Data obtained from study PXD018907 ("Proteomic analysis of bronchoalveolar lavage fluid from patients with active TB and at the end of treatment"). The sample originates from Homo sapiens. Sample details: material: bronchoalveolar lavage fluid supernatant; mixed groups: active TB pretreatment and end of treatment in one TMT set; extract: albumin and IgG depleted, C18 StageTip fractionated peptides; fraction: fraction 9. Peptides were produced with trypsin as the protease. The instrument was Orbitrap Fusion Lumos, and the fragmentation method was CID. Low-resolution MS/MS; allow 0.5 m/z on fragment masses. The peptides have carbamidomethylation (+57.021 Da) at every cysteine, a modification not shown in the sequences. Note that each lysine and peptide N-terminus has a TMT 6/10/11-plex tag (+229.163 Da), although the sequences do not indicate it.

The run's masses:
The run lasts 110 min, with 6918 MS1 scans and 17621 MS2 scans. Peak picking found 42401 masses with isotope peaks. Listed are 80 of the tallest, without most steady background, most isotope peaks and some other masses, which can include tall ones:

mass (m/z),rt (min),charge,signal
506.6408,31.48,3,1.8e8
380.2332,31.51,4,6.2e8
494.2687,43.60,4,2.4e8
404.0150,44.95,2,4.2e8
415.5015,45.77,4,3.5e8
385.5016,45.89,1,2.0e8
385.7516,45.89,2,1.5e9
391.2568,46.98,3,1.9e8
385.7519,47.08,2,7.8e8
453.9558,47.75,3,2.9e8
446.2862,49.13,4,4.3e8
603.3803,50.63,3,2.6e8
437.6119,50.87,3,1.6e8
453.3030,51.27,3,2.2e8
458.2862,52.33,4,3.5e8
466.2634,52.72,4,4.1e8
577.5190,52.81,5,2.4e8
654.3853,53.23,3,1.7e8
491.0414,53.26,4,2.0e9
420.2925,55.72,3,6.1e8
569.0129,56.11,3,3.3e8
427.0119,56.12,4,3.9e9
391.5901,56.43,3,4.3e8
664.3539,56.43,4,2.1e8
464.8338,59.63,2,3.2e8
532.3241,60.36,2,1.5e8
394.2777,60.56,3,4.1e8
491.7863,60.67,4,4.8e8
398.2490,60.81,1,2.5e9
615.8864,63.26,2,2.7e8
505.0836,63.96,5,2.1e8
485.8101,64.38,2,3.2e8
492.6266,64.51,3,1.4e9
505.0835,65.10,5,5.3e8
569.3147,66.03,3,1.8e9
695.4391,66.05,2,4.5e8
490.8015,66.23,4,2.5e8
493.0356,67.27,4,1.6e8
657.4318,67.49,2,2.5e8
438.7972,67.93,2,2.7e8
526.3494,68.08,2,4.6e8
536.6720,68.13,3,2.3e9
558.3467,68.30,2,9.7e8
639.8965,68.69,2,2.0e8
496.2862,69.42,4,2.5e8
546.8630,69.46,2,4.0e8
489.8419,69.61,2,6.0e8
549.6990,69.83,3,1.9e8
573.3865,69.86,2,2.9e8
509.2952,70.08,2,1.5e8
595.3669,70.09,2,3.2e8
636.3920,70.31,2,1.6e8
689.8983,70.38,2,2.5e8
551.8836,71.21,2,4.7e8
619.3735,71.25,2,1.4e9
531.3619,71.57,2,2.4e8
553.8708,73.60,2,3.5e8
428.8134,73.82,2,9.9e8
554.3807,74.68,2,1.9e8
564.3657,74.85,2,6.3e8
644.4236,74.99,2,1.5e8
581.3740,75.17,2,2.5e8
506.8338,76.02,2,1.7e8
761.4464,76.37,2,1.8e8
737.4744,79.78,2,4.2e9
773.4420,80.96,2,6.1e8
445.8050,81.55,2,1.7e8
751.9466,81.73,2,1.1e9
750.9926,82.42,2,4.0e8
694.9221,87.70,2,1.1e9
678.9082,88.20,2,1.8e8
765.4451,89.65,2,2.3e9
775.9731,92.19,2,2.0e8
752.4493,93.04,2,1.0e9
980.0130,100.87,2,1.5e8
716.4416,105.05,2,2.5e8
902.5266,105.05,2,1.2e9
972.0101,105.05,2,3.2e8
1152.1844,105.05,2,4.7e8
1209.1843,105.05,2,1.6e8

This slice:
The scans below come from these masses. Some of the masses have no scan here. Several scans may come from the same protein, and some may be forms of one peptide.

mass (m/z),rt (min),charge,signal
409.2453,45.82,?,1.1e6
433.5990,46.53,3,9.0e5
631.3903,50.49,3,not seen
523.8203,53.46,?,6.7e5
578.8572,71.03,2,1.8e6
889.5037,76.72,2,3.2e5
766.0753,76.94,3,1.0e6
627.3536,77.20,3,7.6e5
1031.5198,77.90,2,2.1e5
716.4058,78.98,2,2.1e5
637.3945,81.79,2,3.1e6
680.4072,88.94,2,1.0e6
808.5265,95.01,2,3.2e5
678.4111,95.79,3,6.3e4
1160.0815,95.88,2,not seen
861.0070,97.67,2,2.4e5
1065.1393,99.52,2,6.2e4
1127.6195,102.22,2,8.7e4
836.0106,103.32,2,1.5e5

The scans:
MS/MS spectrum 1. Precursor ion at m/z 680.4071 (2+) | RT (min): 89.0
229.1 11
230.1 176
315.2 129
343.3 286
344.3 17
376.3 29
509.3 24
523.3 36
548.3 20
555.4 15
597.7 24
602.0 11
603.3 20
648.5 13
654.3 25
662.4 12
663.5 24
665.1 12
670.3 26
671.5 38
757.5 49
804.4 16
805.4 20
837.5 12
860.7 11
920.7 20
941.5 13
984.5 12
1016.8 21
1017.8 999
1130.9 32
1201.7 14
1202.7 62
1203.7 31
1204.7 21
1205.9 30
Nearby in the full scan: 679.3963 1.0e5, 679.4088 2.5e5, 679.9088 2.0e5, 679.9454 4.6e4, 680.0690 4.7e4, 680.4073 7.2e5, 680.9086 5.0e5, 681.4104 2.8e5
Sequences that fit:
* IPYSFFK (confidence 99%)
Source protein: Sulfhydryl oxidase 1 (QSOX1, O00391)
Peak annotations: 376.3 (y1 +K) | 523.3 (y2 +F) | 670.3 (y3 +F) | 757.5 (y4 +S) | 920.7 (y5 +Y) | 1017.8 (y6 +P) | 509.3 (y6^2+) | 343.3 (b1 +I) | 837.5 (b5) | 984.5 (b6 +F) | 315.2 (a1) | 671.5 (precursor-H2O^2+)

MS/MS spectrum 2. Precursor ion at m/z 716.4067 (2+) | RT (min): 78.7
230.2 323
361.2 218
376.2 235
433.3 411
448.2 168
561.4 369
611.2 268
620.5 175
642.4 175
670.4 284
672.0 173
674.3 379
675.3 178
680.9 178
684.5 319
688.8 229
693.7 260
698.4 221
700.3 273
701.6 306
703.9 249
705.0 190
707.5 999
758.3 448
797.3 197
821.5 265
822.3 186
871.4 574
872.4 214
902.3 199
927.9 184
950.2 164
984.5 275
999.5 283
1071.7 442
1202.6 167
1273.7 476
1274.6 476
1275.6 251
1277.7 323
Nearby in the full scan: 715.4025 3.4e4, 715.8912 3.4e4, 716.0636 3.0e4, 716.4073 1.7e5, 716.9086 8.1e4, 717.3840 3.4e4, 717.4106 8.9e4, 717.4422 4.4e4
Sequences that fit:
* MSYFLQGK (confidence 99%)
Source protein: Coatomer subunit beta' (COPB2, P35606)
Peak annotations: 376.2 (y1 +K) | 433.3 (y2 +G) | 561.4 (y3 +Q) | 674.3 (y4 +L) | 821.5 (y5 +F) | 984.5 (y6 +Y) | 1071.7 (y7 +S) | 361.2 (b1 +M) | 448.2 (b2 +S) | 611.2 (b3 +Y) | 758.3 (b4 +F) | 871.4 (b5 +L) | 999.5 (b6 +Q) | 707.5 (precursor-H2O^2+) | 675.3 (y4 isotope) | 872.4 (b5 isotope)

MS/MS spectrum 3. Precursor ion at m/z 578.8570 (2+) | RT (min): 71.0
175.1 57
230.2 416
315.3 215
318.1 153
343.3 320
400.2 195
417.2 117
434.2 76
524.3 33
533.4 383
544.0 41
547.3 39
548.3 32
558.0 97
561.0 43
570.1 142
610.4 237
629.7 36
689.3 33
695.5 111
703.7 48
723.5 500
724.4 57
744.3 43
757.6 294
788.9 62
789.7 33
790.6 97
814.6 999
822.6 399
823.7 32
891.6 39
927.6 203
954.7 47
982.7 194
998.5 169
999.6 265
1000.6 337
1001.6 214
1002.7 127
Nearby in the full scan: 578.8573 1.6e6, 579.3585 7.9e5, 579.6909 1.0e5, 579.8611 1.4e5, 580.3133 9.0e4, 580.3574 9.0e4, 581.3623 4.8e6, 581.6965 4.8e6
Sequences that fit:
* IGPLIVCR (confidence 99%)
Source protein: Ceruloplasmin (CP, P00450)
Peak annotations: 175.1 (y1 +R) | 434.2 (y3 +VC) | 547.3 (y4 +I) | 757.6 (y6 +PL) | 814.6 (y7 +G) | 343.3 (b1 +I) | 400.2 (b2 +G) | 610.4 (b4 +PL) | 723.5 (b5 +I) | 822.6 (b6 +V) | 982.7 (b7 +C) | 318.1 (y2-NH3) | 417.2 (y3-NH3) | 315.3 (a1) | 954.7 (a7) | 570.1 (precursor-H2O^2+) | 724.4 (b5 isotope) | 823.7 (b6 isotope)

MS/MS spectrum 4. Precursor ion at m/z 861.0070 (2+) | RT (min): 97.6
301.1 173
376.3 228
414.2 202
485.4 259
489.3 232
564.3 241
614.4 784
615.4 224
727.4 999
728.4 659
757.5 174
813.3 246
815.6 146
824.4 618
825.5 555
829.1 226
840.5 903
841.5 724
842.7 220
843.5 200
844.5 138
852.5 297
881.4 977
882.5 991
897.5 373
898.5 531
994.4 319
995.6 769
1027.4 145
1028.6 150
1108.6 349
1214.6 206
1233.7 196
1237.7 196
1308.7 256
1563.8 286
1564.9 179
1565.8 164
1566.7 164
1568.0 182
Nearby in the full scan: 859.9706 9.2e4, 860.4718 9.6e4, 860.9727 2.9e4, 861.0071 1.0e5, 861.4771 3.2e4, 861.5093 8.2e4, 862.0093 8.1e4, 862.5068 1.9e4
Sequences that fit:
* ALAELLGPYGMK (confidence 99%)
Source protein: Nck-associated protein 1-like (NCKAP1L, P55160)
Peak annotations: 376.3 (y1 +K) | 564.3 (y3 +GM) | 727.4 (y4 +Y) | 824.4 (y5 +P) | 881.4 (y6 +G) | 994.4 (y7 +L) | 301.1 (b1 +A) | 414.2 (b2 +L) | 485.4 (b3 +A) | 614.4 (b4 +E) | 840.5 (b6 +LL) | 897.5 (b7 +G) | 1214.6 (b10 +PYG) | 615.4 (b4 isotope)

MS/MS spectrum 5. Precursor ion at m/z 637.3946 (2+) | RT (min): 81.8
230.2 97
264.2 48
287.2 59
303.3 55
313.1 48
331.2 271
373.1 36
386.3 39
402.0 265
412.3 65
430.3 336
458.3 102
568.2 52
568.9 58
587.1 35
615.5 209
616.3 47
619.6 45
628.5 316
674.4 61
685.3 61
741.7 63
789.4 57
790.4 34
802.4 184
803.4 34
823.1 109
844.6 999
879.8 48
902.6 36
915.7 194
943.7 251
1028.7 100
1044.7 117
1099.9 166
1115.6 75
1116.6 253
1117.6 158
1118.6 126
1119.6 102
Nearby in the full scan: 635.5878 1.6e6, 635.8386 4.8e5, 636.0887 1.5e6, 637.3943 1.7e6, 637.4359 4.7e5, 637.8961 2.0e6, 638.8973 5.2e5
Sequences that fit:
* TVPFQLLAR (confidence 99%)
Source protein: Galectin-3-binding protein (LGALS3BP, Q08380)
Peak annotations: 844.6 (y7) | 943.7 (y8 +V) | 331.2 (b1 +T) | 430.3 (b2 +V) | 674.4 (b4 +PF) | 802.4 (b5 +Q) | 915.7 (b6 +L) | 1028.7 (b7 +L) | 1099.9 (b8 +A) | 412.3 (b2-H2O) | 303.3 (a1) | 628.5 (precursor-H2O^2+) | 803.4 (b5 isotope)

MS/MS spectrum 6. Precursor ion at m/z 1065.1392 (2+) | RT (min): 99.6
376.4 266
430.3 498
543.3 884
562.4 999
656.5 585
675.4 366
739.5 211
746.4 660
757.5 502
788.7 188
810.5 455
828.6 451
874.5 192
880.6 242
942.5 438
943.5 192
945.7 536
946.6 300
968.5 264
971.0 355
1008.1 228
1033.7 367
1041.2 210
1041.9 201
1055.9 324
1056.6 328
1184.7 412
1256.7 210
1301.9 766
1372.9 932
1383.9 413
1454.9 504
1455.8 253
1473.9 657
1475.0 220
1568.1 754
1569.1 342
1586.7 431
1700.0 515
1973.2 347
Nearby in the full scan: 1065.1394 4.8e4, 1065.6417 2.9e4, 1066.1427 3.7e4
Sequences that fit:
* TVILTANLEAQALWK (confidence 99%)
Source protein: Galectin-3-binding protein (LGALS3BP, Q08380)
Peak annotations: 376.4 (y1 +K) | 562.4 (y2 +W) | 675.4 (y3 +L) | 746.4 (y4 +A) | 874.5 (y5 +Q) | 945.7 (y6 +A) | 1301.9 (y9 +NLE) | 1372.9 (y10 +A) | 1473.9 (y11 +T) | 1586.7 (y12 +L) | 1700.0 (y13 +I) | 430.3 (b2 +TV) | 543.3 (b3 +I) | 656.5 (b4 +L) | 757.5 (b5 +T) | 828.6 (b6 +A) | 942.5 (b7 +N) | 1184.7 (b9 +LE) | 1383.9 (b11 +AQ) | 1454.9 (b12 +A) | 1568.1 (b13 +L) | 739.5 (b5-H2O) | 810.5 (b6-H2O) | 943.5 (b7 isotope) | 946.6 (y6 isotope) | 1455.8 (b12 isotope) | 1475.0 (y11 isotope) | 1569.1 (b13 isotope)

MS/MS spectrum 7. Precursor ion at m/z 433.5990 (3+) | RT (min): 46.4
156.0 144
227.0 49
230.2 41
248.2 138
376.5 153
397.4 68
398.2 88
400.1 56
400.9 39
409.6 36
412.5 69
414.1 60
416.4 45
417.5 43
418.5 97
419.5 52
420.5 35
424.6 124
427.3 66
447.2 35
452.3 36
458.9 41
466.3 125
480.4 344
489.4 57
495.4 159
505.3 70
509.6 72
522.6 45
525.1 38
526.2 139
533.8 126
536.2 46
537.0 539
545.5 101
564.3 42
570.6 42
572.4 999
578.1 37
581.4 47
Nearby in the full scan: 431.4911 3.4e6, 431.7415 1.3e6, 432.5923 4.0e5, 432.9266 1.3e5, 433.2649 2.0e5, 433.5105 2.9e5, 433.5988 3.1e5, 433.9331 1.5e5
Sequences that fit: no confident match

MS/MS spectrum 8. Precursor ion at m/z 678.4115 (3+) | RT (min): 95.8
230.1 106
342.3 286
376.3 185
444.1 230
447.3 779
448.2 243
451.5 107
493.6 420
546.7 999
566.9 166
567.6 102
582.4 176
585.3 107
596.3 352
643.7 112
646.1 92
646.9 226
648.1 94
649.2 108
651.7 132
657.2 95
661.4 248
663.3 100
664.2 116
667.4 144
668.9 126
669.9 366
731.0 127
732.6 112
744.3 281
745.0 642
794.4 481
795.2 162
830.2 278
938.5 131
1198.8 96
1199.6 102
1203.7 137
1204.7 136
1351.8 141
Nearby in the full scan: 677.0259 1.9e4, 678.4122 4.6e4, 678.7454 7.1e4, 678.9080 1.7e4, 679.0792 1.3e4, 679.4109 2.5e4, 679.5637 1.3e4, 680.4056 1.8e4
Sequences that fit:
* IIYIATVEAFHVAK (confidence 99%)
Source protein: Mitochondria-eating protein (SPATA18, Q8TC71)
Peak annotations: 376.3 (y1 +K) | 447.3 (y2 +A) | 342.3 (y4^2+ +HV) | 451.5 (y6^2+ +AF) | 651.7 (y10^2+) | 732.6 (b4) | 566.9 (b8^2+) | 1203.7 (b9 +A) | 744.3 (b11^2+ +FH) | 794.4 (b12^2+ +V) | 493.6 (b7-H2O^2+) | 448.2 (y2 isotope)

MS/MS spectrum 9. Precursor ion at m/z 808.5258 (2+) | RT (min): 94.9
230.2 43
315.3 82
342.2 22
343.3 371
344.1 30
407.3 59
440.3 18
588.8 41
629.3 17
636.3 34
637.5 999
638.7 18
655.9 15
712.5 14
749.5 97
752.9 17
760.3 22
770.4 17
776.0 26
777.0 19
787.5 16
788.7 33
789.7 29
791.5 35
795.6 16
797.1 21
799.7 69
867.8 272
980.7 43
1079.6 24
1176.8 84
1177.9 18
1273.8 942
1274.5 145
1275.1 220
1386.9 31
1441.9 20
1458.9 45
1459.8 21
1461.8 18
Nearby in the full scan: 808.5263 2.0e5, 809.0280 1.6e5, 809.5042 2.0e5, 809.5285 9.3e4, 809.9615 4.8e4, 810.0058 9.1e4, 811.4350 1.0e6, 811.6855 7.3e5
Sequences that fit:
* LPPVIPAQIVIAR (confidence 99%)
Source protein: Radial spoke head protein 4 homolog A (RSPH4A, Q5TD94)
Peak annotations: 867.8 (y8) | 980.7 (y9 +I) | 1079.6 (y10 +V) | 1176.8 (y11 +P) | 588.8 (y11^2+) | 1273.8 (y12 +P) | 637.5 (y12^2+) | 343.3 (b1 +L) | 636.3 (b4 +PPV) | 749.5 (b5 +I) | 342.2 (y3-NH3) | 315.3 (a1) | 799.7 (precursor-H2O^2+) | 1177.9 (y11 isotope)

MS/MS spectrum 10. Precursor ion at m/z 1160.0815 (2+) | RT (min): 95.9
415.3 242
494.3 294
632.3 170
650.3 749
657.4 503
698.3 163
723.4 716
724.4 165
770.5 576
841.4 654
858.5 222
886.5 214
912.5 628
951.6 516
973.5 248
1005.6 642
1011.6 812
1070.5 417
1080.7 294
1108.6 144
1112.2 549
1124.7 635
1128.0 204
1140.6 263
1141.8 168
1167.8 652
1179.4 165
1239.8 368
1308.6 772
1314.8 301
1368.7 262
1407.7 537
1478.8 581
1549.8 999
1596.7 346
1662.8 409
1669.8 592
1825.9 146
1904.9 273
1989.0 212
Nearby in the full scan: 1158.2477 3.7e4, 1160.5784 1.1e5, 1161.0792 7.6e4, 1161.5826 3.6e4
Sequences that fit:
* TYYIAAVEVEWDYSPQR (confidence 99%)
Source protein: Ceruloplasmin (CP, P00450)
Peak annotations: 650.3 (y5) | 951.6 (y7 +WD) | 1080.7 (y8 +E) | 1179.4 (y9 +V) | 1308.6 (y10 +E) | 1407.7 (y11 +V) | 1478.8 (y12 +A) | 1549.8 (y13 +A) | 1662.8 (y14 +I) | 1825.9 (y15 +Y) | 1989.0 (y16 +Y) | 494.3 (b2 +TY) | 657.4 (b3 +Y) | 770.5 (b4 +I) | 841.4 (b5 +A) | 912.5 (b6 +A) | 1011.6 (b7 +V) | 1140.6 (b8 +E) | 1239.8 (b9 +V) | 1368.7 (b10 +E) | 1669.8 (b12 +WD) | 632.3 (y5-H2O)

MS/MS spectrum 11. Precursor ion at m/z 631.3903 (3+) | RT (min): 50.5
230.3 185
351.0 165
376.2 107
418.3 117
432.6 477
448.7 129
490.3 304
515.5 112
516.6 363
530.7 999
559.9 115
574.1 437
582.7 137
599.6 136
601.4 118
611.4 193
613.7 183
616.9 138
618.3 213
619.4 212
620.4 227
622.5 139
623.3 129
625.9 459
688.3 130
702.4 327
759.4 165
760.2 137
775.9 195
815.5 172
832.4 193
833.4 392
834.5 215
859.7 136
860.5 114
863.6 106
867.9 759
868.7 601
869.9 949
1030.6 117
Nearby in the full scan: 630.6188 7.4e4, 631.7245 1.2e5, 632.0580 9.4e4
Sequences that fit:
* LKYPVSQQNK (confidence 99%)
Source protein: Tyrosine-protein kinase BTK (BTK, Q06187)
Peak annotations: 376.2 (y1 +K) | 490.3 (y2 +N) | 618.3 (y3 +Q) | 833.4 (y5 +SQ) | 515.5 (y7^2+ +PV) | 775.9 (y9^2+ +KY) | 351.0 (b2^2+ +LK) | 863.6 (b3 +Y) | 432.6 (b3^2+) | 530.7 (b5^2+ +PV) | 574.1 (b6^2+ +S) | 702.4 (b8^2+ +QQ) | 759.4 (b9^2+ +N) | 601.4 (y3-NH3) | 834.5 (y5 isotope)

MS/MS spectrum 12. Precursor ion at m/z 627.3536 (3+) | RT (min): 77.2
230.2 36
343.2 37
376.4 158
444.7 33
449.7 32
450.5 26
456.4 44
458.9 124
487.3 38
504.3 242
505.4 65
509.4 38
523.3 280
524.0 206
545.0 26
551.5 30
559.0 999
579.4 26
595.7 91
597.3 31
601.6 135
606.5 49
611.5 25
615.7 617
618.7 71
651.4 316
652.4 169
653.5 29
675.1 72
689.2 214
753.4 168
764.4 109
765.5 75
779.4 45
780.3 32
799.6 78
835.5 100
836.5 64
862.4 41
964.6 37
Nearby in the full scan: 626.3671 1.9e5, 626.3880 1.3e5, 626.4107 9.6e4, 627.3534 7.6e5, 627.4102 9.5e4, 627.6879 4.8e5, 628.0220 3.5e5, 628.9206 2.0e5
Sequences that fit:
* LYWSHEALFQK (confidence 99%)
Source protein: Galectin-3-binding protein (LGALS3BP, Q08380)
Peak annotations: 376.4 (y1 +K) | 504.3 (y2 +Q) | 651.4 (y3 +F) | 764.4 (y4 +L) | 835.5 (y5 +A) | 964.6 (y6 +E) | 551.5 (y7^2+ +H) | 343.2 (b1 +L) | 779.4 (b4 +YWS) | 458.9 (b5^2+ +H) | 523.3 (b6^2+ +E) | 559.0 (b7^2+ +A) | 615.7 (b8^2+ +L) | 689.2 (b9^2+ +F) | 753.4 (b10^2+ +Q) | 487.3 (y2-NH3) | 449.7 (b5-H2O^2+) | 505.4 (y2 isotope) | 652.4 (y3 isotope) | 836.5 (y5 isotope)

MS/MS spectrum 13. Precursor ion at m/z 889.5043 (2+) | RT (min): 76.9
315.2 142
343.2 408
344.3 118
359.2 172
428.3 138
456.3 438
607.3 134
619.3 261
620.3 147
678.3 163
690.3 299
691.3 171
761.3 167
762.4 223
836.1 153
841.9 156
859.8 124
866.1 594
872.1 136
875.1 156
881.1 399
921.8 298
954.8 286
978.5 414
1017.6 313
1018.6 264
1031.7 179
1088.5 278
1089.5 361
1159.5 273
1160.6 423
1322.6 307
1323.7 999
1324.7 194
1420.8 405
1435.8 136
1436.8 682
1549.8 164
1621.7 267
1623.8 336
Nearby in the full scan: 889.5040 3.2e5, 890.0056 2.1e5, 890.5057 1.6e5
Sequences that fit:
* LIYAASSLQSGVPSR (confidence 90%)
Source protein: Immunoglobulin kappa variable 1D-12 (IGKV1D-12, P01611) (or a close relative)
Peak annotations: 359.2 (y3 +PSR) | 1017.6 (y10) | 1088.5 (y11 +A) | 1159.5 (y12 +A) | 1322.6 (y13 +Y) | 1435.8 (y14 +I) | 343.2 (b1 +L) | 456.3 (b2 +I) | 619.3 (b3 +Y) | 690.3 (b4 +A) | 761.3 (b5 +A) | 315.2 (a1) | 428.3 (a2) | 691.3 (b4 isotope)

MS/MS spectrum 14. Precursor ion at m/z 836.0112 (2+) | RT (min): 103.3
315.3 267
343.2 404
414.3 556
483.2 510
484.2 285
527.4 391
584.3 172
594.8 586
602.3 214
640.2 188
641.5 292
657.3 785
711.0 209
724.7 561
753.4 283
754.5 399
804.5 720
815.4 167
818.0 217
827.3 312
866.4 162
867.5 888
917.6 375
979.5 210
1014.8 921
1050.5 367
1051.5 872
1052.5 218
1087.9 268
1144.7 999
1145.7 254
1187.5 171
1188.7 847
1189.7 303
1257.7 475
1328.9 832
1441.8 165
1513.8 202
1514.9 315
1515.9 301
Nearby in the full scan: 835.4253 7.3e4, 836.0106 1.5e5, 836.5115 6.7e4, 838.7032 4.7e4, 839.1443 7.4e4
Sequences that fit:
* IALGGLLFPASNLR (confidence 99%)
Source protein: Sex hormone-binding globulin (SHBG, P04278)
Peak annotations: 657.3 (y6) | 804.5 (y7 +F) | 917.6 (y8 +L) | 1087.9 (y10 +GL) | 1144.7 (y11 +G) | 1257.7 (y12 +L) | 1328.9 (y13 +A) | 343.2 (b1 +I) | 414.3 (b2 +A) | 527.4 (b3 +L) | 584.3 (b4 +G) | 641.5 (b5 +G) | 754.5 (b6 +L) | 867.5 (b7 +L) | 1014.8 (b8 +F) | 315.3 (a1) | 827.3 (precursor-H2O^2+) | 1145.7 (y11 isotope)

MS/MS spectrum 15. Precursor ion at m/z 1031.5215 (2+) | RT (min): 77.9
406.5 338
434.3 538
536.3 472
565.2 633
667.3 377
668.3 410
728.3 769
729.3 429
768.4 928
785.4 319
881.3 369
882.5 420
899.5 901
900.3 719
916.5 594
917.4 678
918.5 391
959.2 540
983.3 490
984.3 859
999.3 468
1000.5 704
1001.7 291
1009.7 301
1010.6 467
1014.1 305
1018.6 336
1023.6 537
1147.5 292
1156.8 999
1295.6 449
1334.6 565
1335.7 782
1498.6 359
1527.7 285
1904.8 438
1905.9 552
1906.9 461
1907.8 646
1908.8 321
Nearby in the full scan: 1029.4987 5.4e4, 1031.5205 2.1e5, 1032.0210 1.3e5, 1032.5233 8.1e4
Sequences that fit:
* GFMYGNQPGLTMCK (confidence 99%)
Source protein: Ceruloplasmin (CP, P00450)
Peak annotations: 536.3 (y2 +CK) | 667.3 (y3 +M) | 768.4 (y4 +T) | 1334.6 (y10) | 668.3 (y10^2+) | 434.3 (b2 +GF) | 565.2 (b3 +M) | 728.3 (b4 +Y) | 785.4 (b5 +G) | 899.5 (b6 +N) | 881.3 (y5 or b6-H2O) | 729.3 (b4 isotope)

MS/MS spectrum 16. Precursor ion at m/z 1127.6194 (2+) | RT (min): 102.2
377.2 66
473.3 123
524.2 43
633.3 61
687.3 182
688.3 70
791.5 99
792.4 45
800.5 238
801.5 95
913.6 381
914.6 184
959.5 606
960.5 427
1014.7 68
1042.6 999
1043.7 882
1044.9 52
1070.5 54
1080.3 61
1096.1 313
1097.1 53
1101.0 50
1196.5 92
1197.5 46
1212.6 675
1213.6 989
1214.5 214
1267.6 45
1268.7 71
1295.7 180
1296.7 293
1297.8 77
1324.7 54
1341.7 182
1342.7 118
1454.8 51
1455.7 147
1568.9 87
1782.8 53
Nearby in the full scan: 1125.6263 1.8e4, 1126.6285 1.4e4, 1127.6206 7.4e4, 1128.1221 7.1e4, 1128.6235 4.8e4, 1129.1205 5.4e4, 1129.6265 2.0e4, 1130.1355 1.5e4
Sequences that fit:
* FFYLLEPGVPAGTCPK (confidence 99%)
Source protein: Suppressor of tumorigenicity 14 protein (ST14, Q9Y5Y6)
Peak annotations: 473.3 (y2 +PK) | 633.3 (y3 +C) | 791.5 (y5 +GT) | 959.5 (y7 +PA) | 1212.6 (y10 +PGV) | 1341.7 (y11 +E) | 1454.8 (y12 +L) | 377.2 (b1 +F) | 524.2 (b2 +F) | 687.3 (b3 +Y) | 800.5 (b4 +L) | 913.6 (b5 +L) | 1042.6 (b6 +E) | 1196.5 (b8 +PG) | 1295.7 (b9 +V) | 1324.7 (y11-NH3) | 1014.7 (a6) | 1267.6 (a9) | 688.3 (b3 isotope) | 792.4 (y5 isotope) | 801.5 (b4 isotope) | 914.6 (b5 isotope) | 960.5 (y7 isotope) | 1197.5 (b8 isotope) | 1342.7 (y11 isotope)

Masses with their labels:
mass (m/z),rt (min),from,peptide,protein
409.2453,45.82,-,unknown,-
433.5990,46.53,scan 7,unknown,-
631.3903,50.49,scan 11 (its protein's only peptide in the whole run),LKYPVSQQNK,BTK (rests on one peptide)
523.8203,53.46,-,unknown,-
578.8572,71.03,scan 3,IGPLIVCR,CP
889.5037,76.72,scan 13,LIYAASSLQSGVPSR,IGKV1D-12 (or a close relative)
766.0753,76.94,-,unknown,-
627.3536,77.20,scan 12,LYWSHEALFQK,LGALS3BP
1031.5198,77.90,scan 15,GFMYGNQPGLTMCK,CP
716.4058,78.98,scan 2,MSYFLQGK,COPB2
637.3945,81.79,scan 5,TVPFQLLAR,LGALS3BP
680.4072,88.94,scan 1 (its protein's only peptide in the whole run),IPYSFFK,QSOX1 (rests on one peptide)
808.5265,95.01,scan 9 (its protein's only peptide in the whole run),LPPVIPAQIVIAR,RSPH4A (rests on one peptide)
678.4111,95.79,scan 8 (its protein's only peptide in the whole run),IIYIATVEAFHVAK,SPATA18 (rests on one peptide)
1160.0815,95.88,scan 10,TYYIAAVEVEWDYSPQR,CP
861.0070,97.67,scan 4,ALAELLGPYGMK,NCKAP1L
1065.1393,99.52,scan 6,TVILTANLEAQALWK,LGALS3BP
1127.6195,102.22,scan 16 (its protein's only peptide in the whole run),FFYLLEPGVPAGTCPK,ST14 (rests on one peptide)
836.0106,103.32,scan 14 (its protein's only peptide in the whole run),IALGGLLFPASNLR,SHBG (rests on one peptide)

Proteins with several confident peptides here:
- Scans 3, 10 and 15: 3 peptides of Ceruloplasmin (CP, P00450). These scans cover residues 625-638, 733-749 and 894-901 of its 1065 residues.
- Scans 5, 6 and 12: 3 peptides of Galectin-3-binding protein (LGALS3BP, Q08380). These scans cover residues 173-187, 365-375 and 385-393 of its 585 residues.